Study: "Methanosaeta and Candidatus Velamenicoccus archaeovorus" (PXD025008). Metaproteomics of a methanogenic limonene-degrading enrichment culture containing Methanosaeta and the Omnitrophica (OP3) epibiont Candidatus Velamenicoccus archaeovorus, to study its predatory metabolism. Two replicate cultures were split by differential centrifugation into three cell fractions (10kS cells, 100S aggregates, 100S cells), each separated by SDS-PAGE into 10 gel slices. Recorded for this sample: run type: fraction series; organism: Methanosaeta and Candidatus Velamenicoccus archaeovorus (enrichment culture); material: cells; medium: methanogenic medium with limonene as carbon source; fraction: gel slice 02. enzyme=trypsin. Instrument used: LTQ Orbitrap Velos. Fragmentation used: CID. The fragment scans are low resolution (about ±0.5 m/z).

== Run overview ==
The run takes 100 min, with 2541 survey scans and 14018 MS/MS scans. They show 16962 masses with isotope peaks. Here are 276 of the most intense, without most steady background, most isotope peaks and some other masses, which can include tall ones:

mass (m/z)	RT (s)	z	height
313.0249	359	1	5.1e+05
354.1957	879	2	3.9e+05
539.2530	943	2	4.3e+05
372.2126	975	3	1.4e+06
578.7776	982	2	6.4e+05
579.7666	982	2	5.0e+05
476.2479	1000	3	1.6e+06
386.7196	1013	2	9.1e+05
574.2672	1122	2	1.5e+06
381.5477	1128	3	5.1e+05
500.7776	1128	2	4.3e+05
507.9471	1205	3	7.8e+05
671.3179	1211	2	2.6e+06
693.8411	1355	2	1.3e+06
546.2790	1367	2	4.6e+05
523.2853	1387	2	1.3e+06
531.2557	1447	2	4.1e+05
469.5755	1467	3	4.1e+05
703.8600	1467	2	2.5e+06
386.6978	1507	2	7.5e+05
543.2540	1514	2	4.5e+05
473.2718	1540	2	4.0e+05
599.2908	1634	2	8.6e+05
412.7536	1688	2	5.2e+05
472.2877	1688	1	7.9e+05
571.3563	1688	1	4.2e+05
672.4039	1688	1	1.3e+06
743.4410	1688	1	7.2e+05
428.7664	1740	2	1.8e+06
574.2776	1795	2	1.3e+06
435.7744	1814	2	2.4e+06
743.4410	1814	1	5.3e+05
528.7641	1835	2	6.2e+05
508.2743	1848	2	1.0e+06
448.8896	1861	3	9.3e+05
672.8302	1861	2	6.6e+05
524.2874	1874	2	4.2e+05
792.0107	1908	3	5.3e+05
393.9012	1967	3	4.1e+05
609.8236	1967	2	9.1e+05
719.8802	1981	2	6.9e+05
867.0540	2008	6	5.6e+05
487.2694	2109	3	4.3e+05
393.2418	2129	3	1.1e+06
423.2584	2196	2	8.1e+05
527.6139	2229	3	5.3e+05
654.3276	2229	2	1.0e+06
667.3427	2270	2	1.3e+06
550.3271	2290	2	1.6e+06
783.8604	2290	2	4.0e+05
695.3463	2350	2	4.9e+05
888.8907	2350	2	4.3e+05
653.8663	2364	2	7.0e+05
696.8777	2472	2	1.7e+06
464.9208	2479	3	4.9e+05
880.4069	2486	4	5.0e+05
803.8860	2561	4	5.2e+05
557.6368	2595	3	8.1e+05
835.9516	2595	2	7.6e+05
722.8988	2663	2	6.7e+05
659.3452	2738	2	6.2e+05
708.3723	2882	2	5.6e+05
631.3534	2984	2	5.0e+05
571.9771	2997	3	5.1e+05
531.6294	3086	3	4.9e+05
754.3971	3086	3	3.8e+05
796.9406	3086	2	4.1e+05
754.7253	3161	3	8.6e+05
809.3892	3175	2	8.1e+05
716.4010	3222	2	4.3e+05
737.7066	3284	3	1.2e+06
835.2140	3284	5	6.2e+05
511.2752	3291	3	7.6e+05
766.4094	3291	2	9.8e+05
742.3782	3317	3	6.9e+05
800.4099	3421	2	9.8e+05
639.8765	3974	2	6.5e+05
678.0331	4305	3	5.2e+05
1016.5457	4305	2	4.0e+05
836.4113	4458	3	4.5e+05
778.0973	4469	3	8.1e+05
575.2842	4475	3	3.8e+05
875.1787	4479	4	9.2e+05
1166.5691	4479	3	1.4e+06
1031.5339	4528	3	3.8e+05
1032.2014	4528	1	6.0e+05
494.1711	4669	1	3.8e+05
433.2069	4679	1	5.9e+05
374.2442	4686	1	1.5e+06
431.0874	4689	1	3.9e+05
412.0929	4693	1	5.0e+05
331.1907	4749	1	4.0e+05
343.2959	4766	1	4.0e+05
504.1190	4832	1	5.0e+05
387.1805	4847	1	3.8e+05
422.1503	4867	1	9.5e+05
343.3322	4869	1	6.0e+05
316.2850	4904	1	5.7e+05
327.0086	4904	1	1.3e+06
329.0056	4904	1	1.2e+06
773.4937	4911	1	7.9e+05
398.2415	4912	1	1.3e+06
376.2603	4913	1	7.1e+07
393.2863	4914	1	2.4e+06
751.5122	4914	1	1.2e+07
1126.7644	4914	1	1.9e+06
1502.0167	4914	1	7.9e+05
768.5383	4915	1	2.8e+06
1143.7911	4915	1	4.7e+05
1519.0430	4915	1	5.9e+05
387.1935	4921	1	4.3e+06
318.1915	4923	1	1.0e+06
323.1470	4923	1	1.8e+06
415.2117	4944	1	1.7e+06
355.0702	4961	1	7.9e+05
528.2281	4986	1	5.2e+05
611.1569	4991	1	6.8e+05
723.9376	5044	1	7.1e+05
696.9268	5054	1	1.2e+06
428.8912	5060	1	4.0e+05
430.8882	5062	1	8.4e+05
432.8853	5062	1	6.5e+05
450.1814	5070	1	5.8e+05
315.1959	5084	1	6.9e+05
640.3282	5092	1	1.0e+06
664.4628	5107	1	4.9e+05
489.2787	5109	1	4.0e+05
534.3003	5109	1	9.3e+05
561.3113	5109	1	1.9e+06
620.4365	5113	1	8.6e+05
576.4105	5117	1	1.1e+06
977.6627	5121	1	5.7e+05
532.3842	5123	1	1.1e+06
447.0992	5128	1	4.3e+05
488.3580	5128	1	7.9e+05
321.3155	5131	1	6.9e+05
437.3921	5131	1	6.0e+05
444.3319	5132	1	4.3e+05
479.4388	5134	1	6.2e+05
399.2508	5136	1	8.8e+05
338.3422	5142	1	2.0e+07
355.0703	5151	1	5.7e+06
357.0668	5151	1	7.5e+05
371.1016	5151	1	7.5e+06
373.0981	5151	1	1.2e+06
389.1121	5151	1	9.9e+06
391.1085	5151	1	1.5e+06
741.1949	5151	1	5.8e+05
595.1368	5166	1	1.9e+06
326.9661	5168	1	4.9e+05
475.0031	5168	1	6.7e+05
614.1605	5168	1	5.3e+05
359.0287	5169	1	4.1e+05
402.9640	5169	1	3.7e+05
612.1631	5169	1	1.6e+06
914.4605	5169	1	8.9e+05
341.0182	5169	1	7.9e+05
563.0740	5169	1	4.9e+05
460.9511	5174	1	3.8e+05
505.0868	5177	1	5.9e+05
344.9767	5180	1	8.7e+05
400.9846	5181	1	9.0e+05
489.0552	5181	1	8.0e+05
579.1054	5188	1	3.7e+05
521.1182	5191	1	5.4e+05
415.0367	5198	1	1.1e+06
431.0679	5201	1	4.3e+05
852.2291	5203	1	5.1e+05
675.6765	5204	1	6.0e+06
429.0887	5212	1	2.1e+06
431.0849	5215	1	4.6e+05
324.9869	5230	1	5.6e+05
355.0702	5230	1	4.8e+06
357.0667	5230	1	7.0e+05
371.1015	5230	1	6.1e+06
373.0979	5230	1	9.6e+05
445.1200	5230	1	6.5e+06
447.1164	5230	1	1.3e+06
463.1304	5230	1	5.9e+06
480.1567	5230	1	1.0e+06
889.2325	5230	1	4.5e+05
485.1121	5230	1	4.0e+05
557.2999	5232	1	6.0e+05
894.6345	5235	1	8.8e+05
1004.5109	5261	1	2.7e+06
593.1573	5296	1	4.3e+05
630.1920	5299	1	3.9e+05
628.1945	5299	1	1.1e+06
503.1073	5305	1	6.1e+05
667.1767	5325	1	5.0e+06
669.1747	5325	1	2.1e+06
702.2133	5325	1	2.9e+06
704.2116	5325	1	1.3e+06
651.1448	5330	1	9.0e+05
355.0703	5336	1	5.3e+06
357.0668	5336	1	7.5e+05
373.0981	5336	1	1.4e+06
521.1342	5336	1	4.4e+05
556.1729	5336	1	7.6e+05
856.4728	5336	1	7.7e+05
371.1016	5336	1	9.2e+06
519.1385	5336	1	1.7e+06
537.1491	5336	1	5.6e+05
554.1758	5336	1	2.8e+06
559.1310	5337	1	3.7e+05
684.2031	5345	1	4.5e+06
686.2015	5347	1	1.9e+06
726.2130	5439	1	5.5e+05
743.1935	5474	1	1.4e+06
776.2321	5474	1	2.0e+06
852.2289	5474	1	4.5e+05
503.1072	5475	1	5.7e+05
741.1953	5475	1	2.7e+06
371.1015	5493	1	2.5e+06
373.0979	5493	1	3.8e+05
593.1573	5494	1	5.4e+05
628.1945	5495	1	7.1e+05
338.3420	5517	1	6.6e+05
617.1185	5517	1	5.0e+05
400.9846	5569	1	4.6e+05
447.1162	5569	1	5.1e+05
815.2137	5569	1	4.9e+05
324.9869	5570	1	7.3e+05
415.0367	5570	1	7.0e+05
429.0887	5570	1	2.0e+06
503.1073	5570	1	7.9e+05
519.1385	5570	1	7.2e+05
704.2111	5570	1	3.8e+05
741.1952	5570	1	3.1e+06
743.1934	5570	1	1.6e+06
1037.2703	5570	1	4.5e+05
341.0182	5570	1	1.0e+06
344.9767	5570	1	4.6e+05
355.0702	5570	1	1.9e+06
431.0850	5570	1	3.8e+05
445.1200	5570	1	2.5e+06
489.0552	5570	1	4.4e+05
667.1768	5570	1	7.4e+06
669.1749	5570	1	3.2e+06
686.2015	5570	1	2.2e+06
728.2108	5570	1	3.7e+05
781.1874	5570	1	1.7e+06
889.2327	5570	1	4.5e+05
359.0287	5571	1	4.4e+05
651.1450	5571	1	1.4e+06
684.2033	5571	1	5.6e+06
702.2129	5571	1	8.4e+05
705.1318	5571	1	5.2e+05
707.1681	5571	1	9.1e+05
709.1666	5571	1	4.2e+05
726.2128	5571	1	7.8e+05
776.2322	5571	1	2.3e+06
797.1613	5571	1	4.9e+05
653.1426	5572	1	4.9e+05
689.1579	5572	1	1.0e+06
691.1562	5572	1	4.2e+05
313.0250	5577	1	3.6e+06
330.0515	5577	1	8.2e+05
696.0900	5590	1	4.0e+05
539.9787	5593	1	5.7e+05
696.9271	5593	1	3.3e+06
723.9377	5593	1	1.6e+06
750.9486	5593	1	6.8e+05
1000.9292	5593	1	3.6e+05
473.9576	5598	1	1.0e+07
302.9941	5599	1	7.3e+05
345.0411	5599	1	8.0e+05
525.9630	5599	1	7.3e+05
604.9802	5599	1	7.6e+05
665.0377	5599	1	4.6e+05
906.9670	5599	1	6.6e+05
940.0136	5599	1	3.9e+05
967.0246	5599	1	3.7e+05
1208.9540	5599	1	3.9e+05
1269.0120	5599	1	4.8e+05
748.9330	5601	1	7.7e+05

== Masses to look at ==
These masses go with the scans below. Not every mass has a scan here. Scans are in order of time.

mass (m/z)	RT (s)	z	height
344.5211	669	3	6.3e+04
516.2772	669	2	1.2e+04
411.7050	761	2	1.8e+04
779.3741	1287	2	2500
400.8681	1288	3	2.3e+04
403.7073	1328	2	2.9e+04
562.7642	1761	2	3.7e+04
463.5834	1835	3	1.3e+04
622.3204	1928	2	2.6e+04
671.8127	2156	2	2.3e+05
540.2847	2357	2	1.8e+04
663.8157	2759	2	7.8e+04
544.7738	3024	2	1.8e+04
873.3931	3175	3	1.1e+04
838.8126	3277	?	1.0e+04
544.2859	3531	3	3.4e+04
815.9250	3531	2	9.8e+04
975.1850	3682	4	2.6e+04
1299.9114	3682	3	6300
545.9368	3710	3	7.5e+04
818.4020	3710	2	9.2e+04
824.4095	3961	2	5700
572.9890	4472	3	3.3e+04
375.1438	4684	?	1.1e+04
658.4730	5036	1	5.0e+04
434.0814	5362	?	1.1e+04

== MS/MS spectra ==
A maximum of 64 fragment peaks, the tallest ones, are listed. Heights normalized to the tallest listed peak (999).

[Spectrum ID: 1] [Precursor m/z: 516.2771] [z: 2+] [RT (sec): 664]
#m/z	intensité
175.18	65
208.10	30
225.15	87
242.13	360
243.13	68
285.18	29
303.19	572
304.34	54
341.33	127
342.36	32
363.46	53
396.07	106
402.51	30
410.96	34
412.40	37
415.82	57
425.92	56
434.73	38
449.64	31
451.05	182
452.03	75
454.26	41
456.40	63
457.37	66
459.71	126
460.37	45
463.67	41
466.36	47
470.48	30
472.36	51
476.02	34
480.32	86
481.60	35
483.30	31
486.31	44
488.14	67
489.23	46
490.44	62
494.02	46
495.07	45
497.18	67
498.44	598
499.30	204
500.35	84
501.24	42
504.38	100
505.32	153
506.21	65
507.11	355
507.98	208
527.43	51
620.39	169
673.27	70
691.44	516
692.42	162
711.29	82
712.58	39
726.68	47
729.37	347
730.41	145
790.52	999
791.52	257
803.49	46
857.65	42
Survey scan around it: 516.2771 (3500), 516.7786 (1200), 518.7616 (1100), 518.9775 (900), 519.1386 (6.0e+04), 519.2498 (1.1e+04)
Best match: IQVADSDKR
Estimated probability: 99%
Labelled peaks:
mz,ion
175.18,y1
225.15,b2-NH3
242.13,b2
303.19,y2
341.33,b3
396.07,y7²⁺
412.40,b4
459.71,y8²⁺
505.32,y4
506.21,y4+i
507.11,prec-H2O²⁺
527.43,b5
620.39,y5
691.44,y6
692.42,y6+i
729.37,b7
730.41,b7+i
790.52,y7
791.52,y7+i

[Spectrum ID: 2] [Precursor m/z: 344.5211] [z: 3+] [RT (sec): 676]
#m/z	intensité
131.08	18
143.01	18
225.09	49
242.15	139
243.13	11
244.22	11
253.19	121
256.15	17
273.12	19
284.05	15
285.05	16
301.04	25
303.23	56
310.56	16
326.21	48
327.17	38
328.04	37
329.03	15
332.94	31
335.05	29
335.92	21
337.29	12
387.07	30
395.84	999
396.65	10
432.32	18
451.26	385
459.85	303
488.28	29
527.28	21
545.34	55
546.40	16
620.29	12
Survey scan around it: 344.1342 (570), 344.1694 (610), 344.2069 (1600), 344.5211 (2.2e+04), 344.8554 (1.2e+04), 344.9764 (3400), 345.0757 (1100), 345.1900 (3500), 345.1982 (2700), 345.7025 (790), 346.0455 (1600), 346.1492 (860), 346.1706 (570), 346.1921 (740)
The same neutral mass as scan 1, in a different charge state and at about the same time. Shared peaks include scan 1's b2, b5, y2, y7²⁺ and y8²⁺.
Best match: IQVADSDKR
Estimated probability: 99%
Labelled peaks:
mz,ion
225.09,b2-NH3
242.15,b2
253.19,y4²⁺
303.23,y2
395.84,y7²⁺
459.85,y8²⁺
488.28,y4-NH3
527.28,b5

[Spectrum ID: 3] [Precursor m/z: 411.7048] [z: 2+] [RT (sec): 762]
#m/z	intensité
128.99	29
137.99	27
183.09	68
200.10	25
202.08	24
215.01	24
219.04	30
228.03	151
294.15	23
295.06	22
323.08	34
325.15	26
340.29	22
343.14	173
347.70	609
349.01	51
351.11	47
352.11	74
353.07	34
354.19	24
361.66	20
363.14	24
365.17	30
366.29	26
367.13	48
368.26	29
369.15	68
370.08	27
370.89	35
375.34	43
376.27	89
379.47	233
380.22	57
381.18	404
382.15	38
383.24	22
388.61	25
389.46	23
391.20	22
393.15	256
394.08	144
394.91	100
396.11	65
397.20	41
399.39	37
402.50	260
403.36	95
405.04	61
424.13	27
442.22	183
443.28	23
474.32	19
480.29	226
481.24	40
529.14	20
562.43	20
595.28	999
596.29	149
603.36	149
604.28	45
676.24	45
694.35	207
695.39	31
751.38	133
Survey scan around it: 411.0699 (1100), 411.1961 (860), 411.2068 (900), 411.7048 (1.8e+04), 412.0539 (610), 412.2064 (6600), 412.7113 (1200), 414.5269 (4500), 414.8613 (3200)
Best match: AGVDVSM(ox)K
Estimated probability: 99%
Labelled peaks:
mz,ion
128.99,b2
200.10,a3
228.03,b3
294.15,y2
325.15,b4-H2O
343.14,b4
347.70,y6²⁺
363.14,y3-H2O
376.27,y7²⁺
381.18,y3
382.15,y3+i
424.13,b5-H2O
442.22,b5
443.28,b5+i
480.29,y4
481.24,y4+i
595.28,y5
596.29,y5+i
694.35,y6
695.39,y6+i
751.38,y7

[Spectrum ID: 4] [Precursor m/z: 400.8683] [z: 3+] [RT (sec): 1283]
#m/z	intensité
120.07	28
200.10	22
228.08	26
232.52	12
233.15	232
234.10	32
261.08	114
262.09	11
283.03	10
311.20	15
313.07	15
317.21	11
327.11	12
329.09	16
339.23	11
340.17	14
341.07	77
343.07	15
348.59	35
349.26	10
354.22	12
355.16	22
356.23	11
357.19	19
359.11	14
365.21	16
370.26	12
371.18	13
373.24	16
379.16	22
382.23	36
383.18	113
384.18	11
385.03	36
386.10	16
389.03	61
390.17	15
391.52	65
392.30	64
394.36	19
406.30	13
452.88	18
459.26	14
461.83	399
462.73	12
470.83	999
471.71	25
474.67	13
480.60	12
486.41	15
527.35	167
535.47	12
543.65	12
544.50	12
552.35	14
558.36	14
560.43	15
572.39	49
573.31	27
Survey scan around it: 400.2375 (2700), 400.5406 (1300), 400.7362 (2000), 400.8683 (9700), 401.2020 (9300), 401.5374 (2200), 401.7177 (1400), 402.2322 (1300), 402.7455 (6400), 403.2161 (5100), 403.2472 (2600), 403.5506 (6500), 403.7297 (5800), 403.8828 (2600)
Best match: no confident match

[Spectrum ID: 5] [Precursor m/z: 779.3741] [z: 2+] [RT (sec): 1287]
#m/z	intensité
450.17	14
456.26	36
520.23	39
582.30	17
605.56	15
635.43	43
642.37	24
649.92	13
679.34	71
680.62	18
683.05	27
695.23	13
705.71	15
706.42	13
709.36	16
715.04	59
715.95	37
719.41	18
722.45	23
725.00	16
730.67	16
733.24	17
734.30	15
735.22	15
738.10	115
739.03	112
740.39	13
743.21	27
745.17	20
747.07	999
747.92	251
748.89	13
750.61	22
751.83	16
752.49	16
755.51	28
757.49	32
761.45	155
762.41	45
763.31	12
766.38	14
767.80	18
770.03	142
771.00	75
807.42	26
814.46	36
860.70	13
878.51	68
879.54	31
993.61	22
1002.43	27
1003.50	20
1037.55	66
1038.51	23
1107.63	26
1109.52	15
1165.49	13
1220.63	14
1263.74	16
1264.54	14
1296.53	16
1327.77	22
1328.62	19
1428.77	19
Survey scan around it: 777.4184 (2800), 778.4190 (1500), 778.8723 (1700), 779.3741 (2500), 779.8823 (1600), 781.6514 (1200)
Best match: KTGYNDATADM(ox)VVR at M+1
Estimated probability: 99%
Labelled peaks:
mz,ion
520.23,y4
635.43,y5
642.37,b12²⁺
679.34,b6
715.04,y13²⁺
722.45,a7
770.03,prec-H2O²⁺
807.42,y7
878.51,y8
879.54,y8+i
993.61,y9
1037.55,b10
1038.51,b10+i
1107.63,y10
1327.77,y12
1328.62,y12+i

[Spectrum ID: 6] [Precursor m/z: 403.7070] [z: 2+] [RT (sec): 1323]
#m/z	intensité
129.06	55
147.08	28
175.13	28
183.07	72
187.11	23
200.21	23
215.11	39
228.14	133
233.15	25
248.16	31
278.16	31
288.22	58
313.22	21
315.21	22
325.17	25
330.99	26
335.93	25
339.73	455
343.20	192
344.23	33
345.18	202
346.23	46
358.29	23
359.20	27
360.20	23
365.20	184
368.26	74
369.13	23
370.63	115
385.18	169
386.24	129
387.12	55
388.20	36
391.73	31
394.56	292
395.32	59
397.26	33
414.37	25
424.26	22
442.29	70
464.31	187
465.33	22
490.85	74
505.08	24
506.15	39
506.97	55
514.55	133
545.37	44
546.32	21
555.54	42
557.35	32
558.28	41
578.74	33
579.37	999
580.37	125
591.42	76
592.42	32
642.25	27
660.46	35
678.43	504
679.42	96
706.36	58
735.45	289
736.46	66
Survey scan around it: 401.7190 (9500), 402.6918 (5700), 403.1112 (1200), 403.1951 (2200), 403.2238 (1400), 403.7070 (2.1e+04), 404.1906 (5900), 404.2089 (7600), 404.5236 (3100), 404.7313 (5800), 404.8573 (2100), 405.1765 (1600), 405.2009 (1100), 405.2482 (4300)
Relative to scan 3, the neutral mass is about 16.00 Da lighter. The peaks in common include that scan's b3, b4 and b5. Moved by the same mass: that scan's y2 to 278.16, y3 to 365.20, y4 to 464.31, y5 to 579.37, y6 to 678.43.
Best match: AGVDVSMK
Estimated probability: 99%
Labelled peaks:
mz,ion
147.08,y1
200.21,a3
228.14,b3
278.16,y2
325.17,b4-H2O
339.73,y6²⁺
343.20,b4
365.20,y3
394.56,prec-H2O²⁺
424.26,b5-H2O
442.29,b5
464.31,y4
465.33,y4+i
579.37,y5
580.37,y5+i
642.25,b7-H2O
678.43,y6
679.42,y6+i
735.45,y7
736.46,y7+i

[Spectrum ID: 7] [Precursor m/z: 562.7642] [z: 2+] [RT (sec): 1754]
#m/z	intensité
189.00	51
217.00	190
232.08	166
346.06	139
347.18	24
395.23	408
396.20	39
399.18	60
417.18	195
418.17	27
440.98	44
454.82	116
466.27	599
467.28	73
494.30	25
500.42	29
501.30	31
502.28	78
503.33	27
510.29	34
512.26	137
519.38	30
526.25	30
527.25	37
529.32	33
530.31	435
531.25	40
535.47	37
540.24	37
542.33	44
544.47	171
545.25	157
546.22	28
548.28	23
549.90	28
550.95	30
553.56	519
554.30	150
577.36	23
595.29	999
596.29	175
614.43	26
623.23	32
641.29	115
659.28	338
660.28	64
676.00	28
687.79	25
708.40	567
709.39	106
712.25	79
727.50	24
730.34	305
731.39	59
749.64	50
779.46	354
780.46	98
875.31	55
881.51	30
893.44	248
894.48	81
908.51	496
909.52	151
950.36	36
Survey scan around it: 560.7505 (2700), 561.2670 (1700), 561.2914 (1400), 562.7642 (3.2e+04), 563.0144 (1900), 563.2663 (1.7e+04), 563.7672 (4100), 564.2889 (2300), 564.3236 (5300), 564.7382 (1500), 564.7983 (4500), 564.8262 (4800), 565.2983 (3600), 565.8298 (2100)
Best match: SEEALEAYGR
Estimated probability: 99%
Labelled peaks:
mz,ion
217.00,b2
232.08,y2
346.06,b3
395.23,y3
396.20,y3+i
399.18,b4-H2O
417.18,b4
418.17,b4+i
454.82,y8²⁺
466.27,y4
467.28,y4+i
502.28,a5
512.26,b5-H2O
519.38,y9²⁺
530.31,b5
531.25,b5+i
553.56,prec-H2O²⁺
577.36,y5-H2O
595.29,y5
596.29,y5+i
641.29,b6-H2O
659.28,b6
660.28,b6+i
708.40,y6
709.39,y6+i
712.25,b7-H2O
730.34,b7
731.39,b7+i
779.46,y7
780.46,y7+i
875.31,b8-H2O
893.44,b8
894.48,b8+i
908.51,y8
909.52,y8+i
950.36,b9

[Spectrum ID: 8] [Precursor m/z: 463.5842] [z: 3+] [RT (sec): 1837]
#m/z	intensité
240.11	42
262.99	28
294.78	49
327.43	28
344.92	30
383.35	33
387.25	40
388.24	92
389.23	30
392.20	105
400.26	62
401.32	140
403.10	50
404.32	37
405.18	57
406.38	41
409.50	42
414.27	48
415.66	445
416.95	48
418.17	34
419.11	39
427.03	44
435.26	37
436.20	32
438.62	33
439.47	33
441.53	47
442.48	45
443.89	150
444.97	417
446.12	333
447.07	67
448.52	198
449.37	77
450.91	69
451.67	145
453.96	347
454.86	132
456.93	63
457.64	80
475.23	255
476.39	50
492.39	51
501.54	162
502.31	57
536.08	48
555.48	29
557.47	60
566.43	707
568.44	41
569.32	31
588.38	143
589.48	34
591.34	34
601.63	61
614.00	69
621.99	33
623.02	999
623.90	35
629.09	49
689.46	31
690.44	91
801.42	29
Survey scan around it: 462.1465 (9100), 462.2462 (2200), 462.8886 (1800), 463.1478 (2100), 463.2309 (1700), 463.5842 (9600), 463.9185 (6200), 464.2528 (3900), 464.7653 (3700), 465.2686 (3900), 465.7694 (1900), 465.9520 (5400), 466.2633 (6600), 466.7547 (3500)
Best match: GSLEREELSGAIK
Estimated probability: 99%
Labelled peaks:
mz,ion
387.25,b4
388.24,y4
389.23,y4+i
392.20,b7-H2O²⁺
401.32,b7²⁺
415.66,y11³⁺
444.97,y12³⁺
475.23,y5
476.39,y5+i
501.54,b9²⁺ or y9²⁺
566.43,y10²⁺
588.38,y6
589.48,y6+i
623.02,y11²⁺
801.42,b7

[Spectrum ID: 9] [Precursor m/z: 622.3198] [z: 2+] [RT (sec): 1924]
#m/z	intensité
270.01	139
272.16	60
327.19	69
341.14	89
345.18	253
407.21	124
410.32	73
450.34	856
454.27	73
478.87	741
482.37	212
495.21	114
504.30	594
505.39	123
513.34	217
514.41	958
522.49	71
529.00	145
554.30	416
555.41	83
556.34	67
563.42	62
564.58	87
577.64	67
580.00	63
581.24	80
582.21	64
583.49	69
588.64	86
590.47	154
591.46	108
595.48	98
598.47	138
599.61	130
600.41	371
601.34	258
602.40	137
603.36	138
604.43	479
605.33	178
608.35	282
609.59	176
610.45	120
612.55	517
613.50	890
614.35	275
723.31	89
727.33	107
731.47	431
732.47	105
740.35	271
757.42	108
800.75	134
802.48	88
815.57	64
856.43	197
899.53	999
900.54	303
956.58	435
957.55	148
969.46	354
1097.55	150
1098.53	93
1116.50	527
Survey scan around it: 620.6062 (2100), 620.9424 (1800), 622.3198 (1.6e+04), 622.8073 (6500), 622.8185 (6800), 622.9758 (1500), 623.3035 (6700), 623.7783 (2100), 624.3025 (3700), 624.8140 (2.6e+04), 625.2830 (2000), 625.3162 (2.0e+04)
Best match: DTAGPAINPM(ox)IK
Estimated probability: 99%
Labelled peaks:
mz,ion
327.19,b4-H2O
345.18,b4
407.21,y3
450.34,y8²⁺
478.87,y9²⁺
495.21,b6-H2O
504.30,y4
505.39,y4+i
513.34,b6
514.41,y10²⁺
600.41,y5-H2O
608.35,b7-H2O
613.50,prec-H2O²⁺
723.31,b8-NH3
731.47,y6
732.47,y6+i
740.35,b8
802.48,y7
899.53,y8
900.54,y8+i
956.58,y9
957.55,y9+i
1097.55,b11
1098.53,b11+i

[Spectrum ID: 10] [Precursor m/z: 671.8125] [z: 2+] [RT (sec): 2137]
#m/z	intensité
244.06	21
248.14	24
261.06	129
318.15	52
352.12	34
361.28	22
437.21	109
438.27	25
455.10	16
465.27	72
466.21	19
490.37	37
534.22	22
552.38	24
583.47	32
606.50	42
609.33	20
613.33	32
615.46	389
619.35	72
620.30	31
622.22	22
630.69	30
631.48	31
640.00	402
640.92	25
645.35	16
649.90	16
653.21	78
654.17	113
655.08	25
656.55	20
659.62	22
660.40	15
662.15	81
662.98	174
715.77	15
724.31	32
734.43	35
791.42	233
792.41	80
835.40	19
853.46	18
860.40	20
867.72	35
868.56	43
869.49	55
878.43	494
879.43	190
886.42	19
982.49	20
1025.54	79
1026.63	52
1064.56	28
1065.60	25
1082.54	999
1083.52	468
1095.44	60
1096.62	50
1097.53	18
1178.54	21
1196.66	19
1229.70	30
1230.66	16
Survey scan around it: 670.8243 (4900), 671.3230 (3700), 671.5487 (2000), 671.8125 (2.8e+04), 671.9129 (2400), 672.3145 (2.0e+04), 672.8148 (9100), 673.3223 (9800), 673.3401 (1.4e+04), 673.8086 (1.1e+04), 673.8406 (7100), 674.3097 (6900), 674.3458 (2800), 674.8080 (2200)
Best match: IM(ox)GFSGDEEITK
Estimated probability: 99%
Labelled peaks:
mz,ion
248.14,y2
261.06,b2
318.15,b3
361.28,y3
437.21,a4
465.27,b4
466.21,b4+i
490.37,y4
534.22,b5-H2O
552.38,b5
609.33,b6
615.46,y11²⁺
619.35,y5
620.30,y5+i
662.98,prec-H2O²⁺
724.31,b7
734.43,y6
791.42,y7
792.41,y7+i
835.40,b8-H2O
853.46,b8
860.40,y8-H2O
878.43,y8
879.43,y8+i
982.49,b9
1025.54,y9
1026.63,y9+i
1064.56,y10-H2O
1082.54,y10
1083.52,y10+i
1095.44,b10
1096.62,b10+i
1178.54,b11-H2O
1229.70,y11
1230.66,y11+i

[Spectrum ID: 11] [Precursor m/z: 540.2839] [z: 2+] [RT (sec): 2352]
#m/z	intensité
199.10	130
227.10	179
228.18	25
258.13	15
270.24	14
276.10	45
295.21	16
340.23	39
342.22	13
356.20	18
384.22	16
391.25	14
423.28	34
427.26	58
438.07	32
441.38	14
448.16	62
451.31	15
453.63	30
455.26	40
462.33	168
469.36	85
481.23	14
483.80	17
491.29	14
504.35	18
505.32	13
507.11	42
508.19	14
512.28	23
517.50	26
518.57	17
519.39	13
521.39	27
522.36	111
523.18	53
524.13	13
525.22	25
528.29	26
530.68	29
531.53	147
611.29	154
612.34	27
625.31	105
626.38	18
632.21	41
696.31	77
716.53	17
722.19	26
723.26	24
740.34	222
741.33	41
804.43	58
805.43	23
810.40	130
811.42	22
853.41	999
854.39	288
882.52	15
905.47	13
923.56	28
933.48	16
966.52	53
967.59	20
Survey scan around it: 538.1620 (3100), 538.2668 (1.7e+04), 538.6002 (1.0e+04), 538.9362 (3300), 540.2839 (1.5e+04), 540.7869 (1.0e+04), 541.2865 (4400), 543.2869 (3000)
Best match: ILLEYGDEK
Estimated probability: 99%
Labelled peaks:
mz,ion
199.10,a2
227.10,b2
276.10,y2
340.23,b3
427.26,y7²⁺
448.16,y4
469.36,b4
531.53,prec-H2O²⁺
611.29,y5
612.34,y5+i
740.34,y6
741.33,y6+i
804.43,b7
805.43,b7+i
853.41,y7
854.39,y7+i
933.48,b8
966.52,y8
967.59,y8+i

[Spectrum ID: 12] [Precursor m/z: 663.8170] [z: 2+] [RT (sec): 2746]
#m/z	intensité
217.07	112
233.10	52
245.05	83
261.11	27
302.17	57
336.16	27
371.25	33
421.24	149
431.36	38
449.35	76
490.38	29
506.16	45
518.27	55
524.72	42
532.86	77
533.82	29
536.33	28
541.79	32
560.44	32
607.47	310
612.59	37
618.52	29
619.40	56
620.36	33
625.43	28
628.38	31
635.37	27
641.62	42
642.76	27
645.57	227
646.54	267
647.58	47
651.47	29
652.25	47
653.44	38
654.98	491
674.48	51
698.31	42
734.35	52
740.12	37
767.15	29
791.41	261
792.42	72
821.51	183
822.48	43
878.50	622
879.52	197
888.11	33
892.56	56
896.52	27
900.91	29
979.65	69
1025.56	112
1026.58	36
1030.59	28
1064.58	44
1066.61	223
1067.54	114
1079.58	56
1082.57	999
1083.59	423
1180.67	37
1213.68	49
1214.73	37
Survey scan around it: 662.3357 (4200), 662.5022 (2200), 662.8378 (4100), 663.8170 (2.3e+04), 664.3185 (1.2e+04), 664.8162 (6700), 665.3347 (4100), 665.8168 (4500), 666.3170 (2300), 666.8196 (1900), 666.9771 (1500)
Compared with scan 10, this peptide measures about 15.99 Da lighter. Shared peaks include scan 10's y4, y5, y6, y7, y8, y9 and y10. Shifted by that mass: that scan's b2 to 245.05, b3 to 302.17, b4 to 449.35, b5 to 536.33, b10 to 1079.58.
Best match: IMGFSGDEEITK
Estimated probability: 99%
Labelled peaks:
mz,ion
217.07,a2
245.05,b2
302.17,b3
421.24,a4
431.36,b4-H2O
449.35,b4
490.38,y4
518.27,b5-H2O
536.33,b5
541.79,y10²⁺
607.47,y11²⁺
619.40,y5
654.98,prec-H2O²⁺
734.35,y6
791.41,y7
792.42,y7+i
878.50,y8
879.52,y8+i
1025.56,y9
1026.58,y9+i
1064.58,y10-H2O
1079.58,b10
1082.57,y10
1083.59,y10+i
1180.67,b11
1213.68,y11
1214.73,y11+i

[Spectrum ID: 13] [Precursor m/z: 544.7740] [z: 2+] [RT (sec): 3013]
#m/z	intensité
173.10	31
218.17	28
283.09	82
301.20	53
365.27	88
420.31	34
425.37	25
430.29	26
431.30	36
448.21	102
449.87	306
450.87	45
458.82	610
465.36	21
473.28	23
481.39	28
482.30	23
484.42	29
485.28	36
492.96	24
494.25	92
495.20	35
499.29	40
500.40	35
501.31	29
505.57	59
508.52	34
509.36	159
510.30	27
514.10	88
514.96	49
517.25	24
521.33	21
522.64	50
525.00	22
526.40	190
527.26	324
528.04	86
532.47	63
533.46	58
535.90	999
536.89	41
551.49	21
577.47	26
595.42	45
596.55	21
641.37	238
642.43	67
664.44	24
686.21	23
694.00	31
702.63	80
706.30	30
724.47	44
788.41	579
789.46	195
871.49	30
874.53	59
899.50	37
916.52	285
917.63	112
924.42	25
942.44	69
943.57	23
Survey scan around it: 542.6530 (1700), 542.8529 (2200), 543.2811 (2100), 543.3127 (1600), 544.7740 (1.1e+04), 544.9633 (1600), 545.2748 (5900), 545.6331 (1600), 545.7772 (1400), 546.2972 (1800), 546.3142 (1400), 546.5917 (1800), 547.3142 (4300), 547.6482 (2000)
Best match: ATQFFEFAK
Estimated probability: 99%
Labelled peaks:
mz,ion
173.10,b2
218.17,y2
283.09,b3-H2O
301.20,b3
365.27,y3
430.29,b4-H2O
431.30,b4-NH3
448.21,b4
449.87,y7-H2O²⁺
458.82,y7²⁺
494.25,y4
495.20,y4+i
509.36,y8²⁺
535.90,prec-H2O²⁺
595.42,b5
596.55,b5+i
641.37,y5
642.43,y5+i
706.30,b6-H2O
724.47,b6
788.41,y6
789.46,y6+i
871.49,b7
899.50,y7-NH3
916.52,y7
917.63,y7+i
924.42,b8-H2O
942.44,b8
943.57,b8+i

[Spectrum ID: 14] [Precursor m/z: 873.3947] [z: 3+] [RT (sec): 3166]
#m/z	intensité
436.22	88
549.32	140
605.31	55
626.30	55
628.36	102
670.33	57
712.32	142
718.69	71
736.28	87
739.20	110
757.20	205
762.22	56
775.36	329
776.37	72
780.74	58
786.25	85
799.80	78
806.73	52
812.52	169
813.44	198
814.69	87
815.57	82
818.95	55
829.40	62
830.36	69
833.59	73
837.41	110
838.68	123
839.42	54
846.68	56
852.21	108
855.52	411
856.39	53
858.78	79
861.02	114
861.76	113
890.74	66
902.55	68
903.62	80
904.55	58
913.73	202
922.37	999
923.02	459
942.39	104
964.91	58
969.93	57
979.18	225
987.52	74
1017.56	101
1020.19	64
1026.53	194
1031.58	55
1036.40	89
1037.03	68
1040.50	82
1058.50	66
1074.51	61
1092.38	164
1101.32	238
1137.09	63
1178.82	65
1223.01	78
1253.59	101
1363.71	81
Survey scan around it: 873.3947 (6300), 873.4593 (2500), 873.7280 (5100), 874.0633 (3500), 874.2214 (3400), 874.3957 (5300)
Best match: SSATAEDLPDASFAGQQETYLNM(ox)R
Estimated probability: 99%
Labelled peaks:
mz,ion
436.22,y3
549.32,y4
628.36,y10²⁺
712.32,y5
775.36,b8
776.37,b8+i
813.44,y6
903.62,b18²⁺
922.37,y16²⁺
942.39,y7
969.93,y17-H2O²⁺
979.18,y17²⁺
987.52,b10
1026.53,b20-H2O²⁺
1036.40,y18²⁺
1040.50,b11-H2O
1058.50,b11
1101.32,y19²⁺
1363.71,b14

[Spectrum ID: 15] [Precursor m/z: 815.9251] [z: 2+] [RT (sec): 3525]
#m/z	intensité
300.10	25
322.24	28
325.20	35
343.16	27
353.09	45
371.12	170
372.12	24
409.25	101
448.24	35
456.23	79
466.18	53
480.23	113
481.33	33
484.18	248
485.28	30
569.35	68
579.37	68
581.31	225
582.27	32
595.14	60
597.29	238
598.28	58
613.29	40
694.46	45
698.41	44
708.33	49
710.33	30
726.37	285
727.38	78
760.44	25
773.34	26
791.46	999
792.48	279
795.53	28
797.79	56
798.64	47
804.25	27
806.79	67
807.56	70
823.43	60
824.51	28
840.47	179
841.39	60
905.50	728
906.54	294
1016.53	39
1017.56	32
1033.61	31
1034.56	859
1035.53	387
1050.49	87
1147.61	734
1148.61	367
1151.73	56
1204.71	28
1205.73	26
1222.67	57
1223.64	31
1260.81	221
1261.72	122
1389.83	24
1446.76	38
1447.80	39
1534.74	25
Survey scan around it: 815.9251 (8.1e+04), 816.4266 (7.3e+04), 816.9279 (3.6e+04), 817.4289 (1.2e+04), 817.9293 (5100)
Best match: PSGEIIENPITASFR
Estimated probability: 99%
Labelled peaks:
mz,ion
322.24,y2
343.16,a4
353.09,b4-H2O
371.12,b4
372.12,b4+i
409.25,y3
456.23,a5
466.18,b5-H2O
480.23,y4
481.33,y4+i
484.18,b5
485.28,b5+i
569.35,a6
579.37,b6-H2O
581.31,y5
582.27,y5+i
597.29,b6
598.28,b6+i
694.46,y6
698.41,a7
708.33,b7-H2O
726.37,b7
727.38,b7+i
773.34,y7-H2O
791.46,y7
792.48,y7+i
823.43,b8-NH3
824.51,b8-NH3+i
840.47,b8
841.39,b8+i
905.50,y8
906.54,y8+i
1016.53,y9-H2O
1033.61,b10-NH3
1034.56,y9
1035.53,y9+i
1050.49,b10
1147.61,y10
1148.61,y10+i
1151.73,b11
1204.71,b12-H2O
1222.67,b12
1223.64,b12+i
1260.81,y11
1261.72,y11+i
1389.83,y12
1446.76,y13
1447.80,y13+i

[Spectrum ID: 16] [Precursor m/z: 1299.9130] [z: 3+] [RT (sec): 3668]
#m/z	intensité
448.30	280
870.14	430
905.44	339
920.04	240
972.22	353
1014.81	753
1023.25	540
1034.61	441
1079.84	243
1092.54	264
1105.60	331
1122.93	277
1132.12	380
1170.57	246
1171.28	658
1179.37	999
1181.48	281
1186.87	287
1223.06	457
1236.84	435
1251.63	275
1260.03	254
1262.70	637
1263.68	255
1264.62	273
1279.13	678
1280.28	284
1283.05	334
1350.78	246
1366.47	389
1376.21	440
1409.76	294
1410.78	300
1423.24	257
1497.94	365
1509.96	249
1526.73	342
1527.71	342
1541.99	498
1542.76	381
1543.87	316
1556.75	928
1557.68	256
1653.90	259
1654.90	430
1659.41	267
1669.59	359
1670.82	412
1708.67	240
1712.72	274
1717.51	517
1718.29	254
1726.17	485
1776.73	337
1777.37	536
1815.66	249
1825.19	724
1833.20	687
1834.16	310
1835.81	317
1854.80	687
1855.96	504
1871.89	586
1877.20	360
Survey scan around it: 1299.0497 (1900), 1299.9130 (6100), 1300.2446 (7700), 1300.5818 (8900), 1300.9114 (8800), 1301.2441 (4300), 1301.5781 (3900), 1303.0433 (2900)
Best match: DVSENTEYDKMTIQTVTADSIM(ox)M(ox)NNEDNDITLSK
Estimated probability: 50%
Next best: DVSENTEYDKM(ox)TIQTVTADSIMM(ox)NNEDNDITLSK, probability 35%
The site of the modification is ambiguous.
Labelled peaks under the best match:
mz,ion
448.30,y4
905.44,y8
972.22,y17²⁺
1034.61,y9
1122.93,y20²⁺
1181.48,b10
1186.87,y21²⁺
1262.70,y11
1263.68,y11+i
1409.76,y12
1410.78,y12+i
1423.24,y25²⁺
1526.73,b13
1527.71,b13+i
1556.75,y13
1557.68,y13+i
1654.90,b14
1669.59,b29²⁺
1726.17,b30²⁺
1776.73,b31²⁺
1833.20,b32²⁺
1871.89,y16

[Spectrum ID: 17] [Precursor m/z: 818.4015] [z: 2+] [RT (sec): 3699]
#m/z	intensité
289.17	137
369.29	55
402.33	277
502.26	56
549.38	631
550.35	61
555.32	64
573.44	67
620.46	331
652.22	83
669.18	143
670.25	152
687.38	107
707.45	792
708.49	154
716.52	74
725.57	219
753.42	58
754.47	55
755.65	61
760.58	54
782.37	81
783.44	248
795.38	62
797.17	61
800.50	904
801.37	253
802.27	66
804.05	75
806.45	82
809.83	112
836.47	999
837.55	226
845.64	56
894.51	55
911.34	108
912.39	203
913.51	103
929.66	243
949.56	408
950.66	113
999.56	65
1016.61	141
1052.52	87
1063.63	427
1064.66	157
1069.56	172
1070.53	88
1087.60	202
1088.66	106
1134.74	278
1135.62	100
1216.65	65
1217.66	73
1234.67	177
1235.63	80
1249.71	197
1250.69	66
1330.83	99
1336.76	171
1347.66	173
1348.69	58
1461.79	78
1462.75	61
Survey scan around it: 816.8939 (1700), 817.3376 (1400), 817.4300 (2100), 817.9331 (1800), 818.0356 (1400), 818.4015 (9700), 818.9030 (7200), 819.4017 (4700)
Best match: ADLSDANLESAFLNR
Estimated probability: 99%
Labelled peaks:
mz,ion
289.17,y2
369.29,b4-H2O
402.33,y3
502.26,b5
549.38,y4
550.35,y4+i
555.32,b6-H2O
573.44,b6
620.46,y5
669.18,y12²⁺
687.38,b7
707.45,y6
708.49,y6+i
716.52,y13-H2O²⁺
725.57,y13²⁺
782.37,b8-H2O
783.44,b8-NH3
800.50,b8
801.37,b8+i
836.47,y7
837.55,y7+i
912.39,b9-NH3
913.51,b9-NH3+i
949.56,y8
950.66,y8+i
999.56,b10-NH3
1016.61,b10
1063.63,y9
1064.66,y9+i
1069.56,b11-H2O
1087.60,b11
1088.66,b11+i
1134.74,y10
1135.62,y10+i
1216.65,b12-H2O
1217.66,b12-NH3
1234.67,b12
1235.63,b12+i
1249.71,y11
1250.69,y11+i
1336.76,y12
1347.66,b13
1348.69,b13+i
1461.79,b14
1462.75,b14+i

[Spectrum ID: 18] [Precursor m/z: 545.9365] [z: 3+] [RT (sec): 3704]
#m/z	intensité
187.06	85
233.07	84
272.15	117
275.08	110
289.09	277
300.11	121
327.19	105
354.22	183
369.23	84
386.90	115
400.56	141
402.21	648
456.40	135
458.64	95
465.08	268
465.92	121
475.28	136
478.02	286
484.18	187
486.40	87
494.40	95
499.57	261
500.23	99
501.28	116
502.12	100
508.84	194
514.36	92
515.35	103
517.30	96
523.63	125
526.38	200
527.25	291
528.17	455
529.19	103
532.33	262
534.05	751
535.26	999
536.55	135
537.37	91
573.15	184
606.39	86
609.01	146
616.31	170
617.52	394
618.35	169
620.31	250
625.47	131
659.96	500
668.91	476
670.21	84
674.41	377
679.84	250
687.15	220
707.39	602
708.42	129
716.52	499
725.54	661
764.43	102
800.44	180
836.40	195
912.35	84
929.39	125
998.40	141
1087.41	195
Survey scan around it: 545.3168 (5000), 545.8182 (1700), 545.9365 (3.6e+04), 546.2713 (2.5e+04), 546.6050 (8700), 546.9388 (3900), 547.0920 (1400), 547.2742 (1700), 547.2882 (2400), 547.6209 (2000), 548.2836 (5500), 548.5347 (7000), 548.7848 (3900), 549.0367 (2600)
Same neutral mass as scan 17, in a different charge state and at about the same time. Recurring here: scan 17's b11, y2, y3, y5, y6, y7, y12²⁺ and y13²⁺.
Best match: ADLSDANLESAFLNR
Estimated probability: 99%
Labelled peaks:
mz,ion
187.06,b2
272.15,a3
275.08,y4²⁺
289.09,y2
300.11,b3
354.22,y6²⁺
400.56,b8²⁺
402.21,y3
465.08,b9²⁺
475.28,y8²⁺
484.18,b5-H2O
508.84,b10²⁺
532.33,y9²⁺ or y4-NH3
535.26,b11-H2O²⁺
573.15,b6
617.52,b12²⁺
620.31,y5
625.47,y11²⁺
659.96,y12-H2O²⁺
668.91,y12²⁺
674.41,b13²⁺
707.39,y6
708.42,y6+i
716.52,y13-H2O²⁺
725.54,y13²⁺
800.44,b8
836.40,y7
929.39,b9
998.40,b10-H2O
1087.41,b11

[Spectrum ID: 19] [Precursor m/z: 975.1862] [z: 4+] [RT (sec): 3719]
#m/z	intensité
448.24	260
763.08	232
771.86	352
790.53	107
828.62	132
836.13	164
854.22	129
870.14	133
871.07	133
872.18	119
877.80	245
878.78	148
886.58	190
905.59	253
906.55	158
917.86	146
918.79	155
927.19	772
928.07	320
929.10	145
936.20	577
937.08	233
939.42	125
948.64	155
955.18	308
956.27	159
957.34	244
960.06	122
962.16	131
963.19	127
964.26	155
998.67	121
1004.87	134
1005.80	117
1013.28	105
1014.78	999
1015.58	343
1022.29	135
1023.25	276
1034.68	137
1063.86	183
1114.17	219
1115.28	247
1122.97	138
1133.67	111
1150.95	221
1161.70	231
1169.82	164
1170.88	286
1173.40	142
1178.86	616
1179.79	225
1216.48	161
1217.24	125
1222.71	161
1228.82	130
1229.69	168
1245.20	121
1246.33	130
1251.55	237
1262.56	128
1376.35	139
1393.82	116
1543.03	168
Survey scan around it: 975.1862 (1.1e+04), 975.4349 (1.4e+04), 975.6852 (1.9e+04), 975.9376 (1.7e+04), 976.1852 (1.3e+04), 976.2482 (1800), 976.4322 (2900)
Best match: DVSENTEYDKM(ox)TIQTVTADSIM(ox)MNNEDNDITLSK
Estimated probability: 60%
Next best: DVSENTEYDKM(ox)TIQTVTADSIMM(ox)NNEDNDITLSK, probability 40%
The site of the modification is ambiguous.
Labelled peaks under the best match:
mz,ion
448.24,y4
771.86,b13²⁺
790.53,y7
836.13,b14²⁺
871.07,y15²⁺
886.58,b15²⁺
905.59,y8
906.55,y8+i
936.20,b16²⁺
955.18,y17-H2O²⁺
964.26,y17²⁺
1014.78,y18²⁺
1022.29,b18²⁺
1034.68,y9
1063.86,y19²⁺
1122.97,b20²⁺
1178.86,y21²⁺
1228.82,y32³⁺
1262.56,y11
1393.82,y12

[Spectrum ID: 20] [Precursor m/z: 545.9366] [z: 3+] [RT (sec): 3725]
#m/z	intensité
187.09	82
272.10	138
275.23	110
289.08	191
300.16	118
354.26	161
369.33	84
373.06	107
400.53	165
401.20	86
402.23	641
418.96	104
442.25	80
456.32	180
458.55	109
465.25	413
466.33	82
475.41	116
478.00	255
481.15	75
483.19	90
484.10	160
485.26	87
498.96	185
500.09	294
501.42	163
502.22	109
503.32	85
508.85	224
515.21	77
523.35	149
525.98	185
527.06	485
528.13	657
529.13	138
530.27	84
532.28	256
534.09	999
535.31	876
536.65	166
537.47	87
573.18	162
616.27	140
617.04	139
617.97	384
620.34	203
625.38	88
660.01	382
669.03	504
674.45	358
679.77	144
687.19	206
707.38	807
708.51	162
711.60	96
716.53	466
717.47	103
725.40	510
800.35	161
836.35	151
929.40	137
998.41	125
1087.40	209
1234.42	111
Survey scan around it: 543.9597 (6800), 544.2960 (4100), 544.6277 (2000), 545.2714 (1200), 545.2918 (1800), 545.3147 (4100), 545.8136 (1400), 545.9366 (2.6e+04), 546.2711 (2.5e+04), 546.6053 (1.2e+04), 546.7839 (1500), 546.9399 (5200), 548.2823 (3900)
The same precursor as scan 18 and at about the same time. The peaks in common include scan 18's y5, y6, y6²⁺, y7, y8²⁺, y11²⁺, y12²⁺ and y13²⁺.
Best match: ADLSDANLESAFLNR
Estimated probability: 99%
Labelled peaks:
mz,ion
187.09,b2
272.10,a3 or y2-NH3
275.23,y4²⁺
289.08,y2
300.16,b3
354.26,y6²⁺
400.53,b8²⁺
402.23,y3
418.96,y7²⁺
456.32,b9-H2O²⁺
465.25,b9²⁺
475.41,y8²⁺
508.85,b10²⁺
523.35,y9-H2O²⁺
532.28,y9²⁺ or y4-NH3
573.18,b6
616.27,y11-H2O²⁺
617.97,b12²⁺
620.34,y5
625.38,y11²⁺
669.03,y12²⁺
674.45,b13²⁺
687.19,b7
707.38,y6
708.51,y6+i
725.40,y13²⁺
800.35,b8
836.35,y7
929.40,b9
998.41,b10-H2O
1087.40,b11
1234.42,b12

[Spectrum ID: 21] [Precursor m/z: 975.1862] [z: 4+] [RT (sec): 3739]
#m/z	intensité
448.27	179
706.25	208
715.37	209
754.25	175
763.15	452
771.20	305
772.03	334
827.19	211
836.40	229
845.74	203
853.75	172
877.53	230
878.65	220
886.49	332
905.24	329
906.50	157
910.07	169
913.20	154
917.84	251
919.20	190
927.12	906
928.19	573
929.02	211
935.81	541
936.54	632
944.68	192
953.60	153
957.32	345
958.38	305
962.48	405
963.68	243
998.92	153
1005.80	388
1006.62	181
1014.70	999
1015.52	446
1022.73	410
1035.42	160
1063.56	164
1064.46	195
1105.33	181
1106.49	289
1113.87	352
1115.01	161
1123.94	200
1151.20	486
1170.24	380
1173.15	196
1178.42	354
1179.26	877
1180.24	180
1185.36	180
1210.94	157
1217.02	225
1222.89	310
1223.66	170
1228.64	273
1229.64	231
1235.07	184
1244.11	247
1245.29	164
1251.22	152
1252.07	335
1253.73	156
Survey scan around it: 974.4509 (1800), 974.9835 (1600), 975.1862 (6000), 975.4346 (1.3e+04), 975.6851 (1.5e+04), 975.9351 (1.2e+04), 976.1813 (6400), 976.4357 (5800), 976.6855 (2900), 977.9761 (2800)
Best match: DVSENTEYDKM(ox)TIQTVTADSIMM(ox)NNEDNDITLSK
Estimated probability: 55%
Next best: DVSENTEYDKM(ox)TIQTVTADSIM(ox)MNNEDNDITLSK, probability 35%
The site of the modification is ambiguous.
Labelled peaks under the best match:
mz,ion
448.27,y4
715.37,b12²⁺
772.03,b13²⁺
886.49,b15²⁺
905.24,y8
1014.70,y18²⁺
1035.42,b9-H2O
1064.46,y19²⁺
1178.42,y21²⁺
1235.07,y22²⁺

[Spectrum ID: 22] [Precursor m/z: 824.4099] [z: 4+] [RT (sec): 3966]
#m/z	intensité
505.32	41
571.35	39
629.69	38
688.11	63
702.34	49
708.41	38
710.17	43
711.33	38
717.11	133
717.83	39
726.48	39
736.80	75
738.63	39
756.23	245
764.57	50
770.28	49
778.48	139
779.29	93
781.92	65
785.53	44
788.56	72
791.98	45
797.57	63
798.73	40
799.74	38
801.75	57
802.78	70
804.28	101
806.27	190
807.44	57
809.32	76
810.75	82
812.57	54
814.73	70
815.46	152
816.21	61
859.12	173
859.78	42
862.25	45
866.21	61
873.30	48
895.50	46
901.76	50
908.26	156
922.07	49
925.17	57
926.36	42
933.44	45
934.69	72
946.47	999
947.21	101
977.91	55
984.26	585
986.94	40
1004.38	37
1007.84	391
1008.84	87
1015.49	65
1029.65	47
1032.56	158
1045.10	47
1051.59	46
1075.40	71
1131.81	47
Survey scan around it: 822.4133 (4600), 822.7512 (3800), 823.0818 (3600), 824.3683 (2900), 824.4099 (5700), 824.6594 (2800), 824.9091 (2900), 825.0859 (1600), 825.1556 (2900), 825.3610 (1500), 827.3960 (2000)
Best match: GSEALDM(ox)LQAISSGHDGALAVLHASSPSDVVSR at M+1
Estimated probability: 65%
Labelled peaks:
mz,ion
717.11,y22³⁺
778.48,y24³⁺
806.27,b16-H2O²⁺ or b16-NH3²⁺
859.12,y26³⁺
946.47,y28³⁺
984.26,y29³⁺
1007.84,y30³⁺
1032.56,b10

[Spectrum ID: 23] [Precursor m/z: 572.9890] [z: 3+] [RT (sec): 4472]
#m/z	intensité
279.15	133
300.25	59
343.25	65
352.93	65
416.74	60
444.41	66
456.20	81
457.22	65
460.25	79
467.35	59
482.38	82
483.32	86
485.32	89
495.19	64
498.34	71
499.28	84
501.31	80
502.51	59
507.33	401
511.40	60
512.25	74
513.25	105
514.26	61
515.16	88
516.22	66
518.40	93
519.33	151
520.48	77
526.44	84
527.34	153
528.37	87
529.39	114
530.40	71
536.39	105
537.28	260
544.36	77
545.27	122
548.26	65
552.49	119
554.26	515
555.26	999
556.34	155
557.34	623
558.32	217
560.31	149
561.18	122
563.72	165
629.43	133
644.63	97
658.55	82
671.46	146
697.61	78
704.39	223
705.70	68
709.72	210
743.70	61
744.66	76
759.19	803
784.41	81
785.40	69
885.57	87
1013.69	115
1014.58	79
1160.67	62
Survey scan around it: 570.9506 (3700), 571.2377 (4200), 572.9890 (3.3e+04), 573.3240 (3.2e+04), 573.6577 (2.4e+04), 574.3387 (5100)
Best match: SLVEELLTKFPVGER
Estimated probability: 99%
Labelled peaks:
mz,ion
279.15,y5²⁺
300.25,b3
343.25,y3-H2O
352.93,y6²⁺
416.74,y7²⁺
460.25,y4
467.35,y8²⁺
498.34,b9-H2O²⁺
507.33,b9²⁺
557.34,y5
629.43,b11²⁺
671.46,b6
704.39,y6
709.72,y12²⁺
759.19,y13²⁺
784.41,b7
885.57,b8
1013.69,b9
1014.58,b9+i
1160.67,b10

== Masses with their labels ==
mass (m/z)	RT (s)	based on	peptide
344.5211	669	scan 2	IQVADSDKR
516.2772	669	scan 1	IQVADSDKR
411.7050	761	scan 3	AGVDVSM(ox)K
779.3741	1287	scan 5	KTGYNDATADM(ox)VVR at M+1
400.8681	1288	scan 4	unknown
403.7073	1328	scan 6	AGVDVSMK
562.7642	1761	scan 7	SEEALEAYGR
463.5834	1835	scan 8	GSLEREELSGAIK
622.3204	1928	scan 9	DTAGPAINPM(ox)IK
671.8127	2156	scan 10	IM(ox)GFSGDEEITK
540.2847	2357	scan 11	ILLEYGDEK
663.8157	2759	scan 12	IMGFSGDEEITK
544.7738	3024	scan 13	ATQFFEFAK
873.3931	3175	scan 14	SSATAEDLPDASFAGQQETYLNM(ox)R
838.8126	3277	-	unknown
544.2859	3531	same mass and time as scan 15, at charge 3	PSGEIIENPITASFR
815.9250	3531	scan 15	PSGEIIENPITASFR
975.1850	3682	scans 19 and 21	DVSENTEYDKM(ox)TIQTVTADSIM(ox)MNNEDNDITLSK (site uncertain)
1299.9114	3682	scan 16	DVSENTEYDKMTIQTVTADSIM(ox)M(ox)NNEDNDITLSK (site uncertain)
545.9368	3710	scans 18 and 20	ADLSDANLESAFLNR
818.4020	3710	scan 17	ADLSDANLESAFLNR
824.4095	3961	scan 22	GSEALDM(ox)LQAISSGHDGALAVLHASSPSDVVSR at M+1 (uncertain)
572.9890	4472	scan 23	SLVEELLTKFPVGER
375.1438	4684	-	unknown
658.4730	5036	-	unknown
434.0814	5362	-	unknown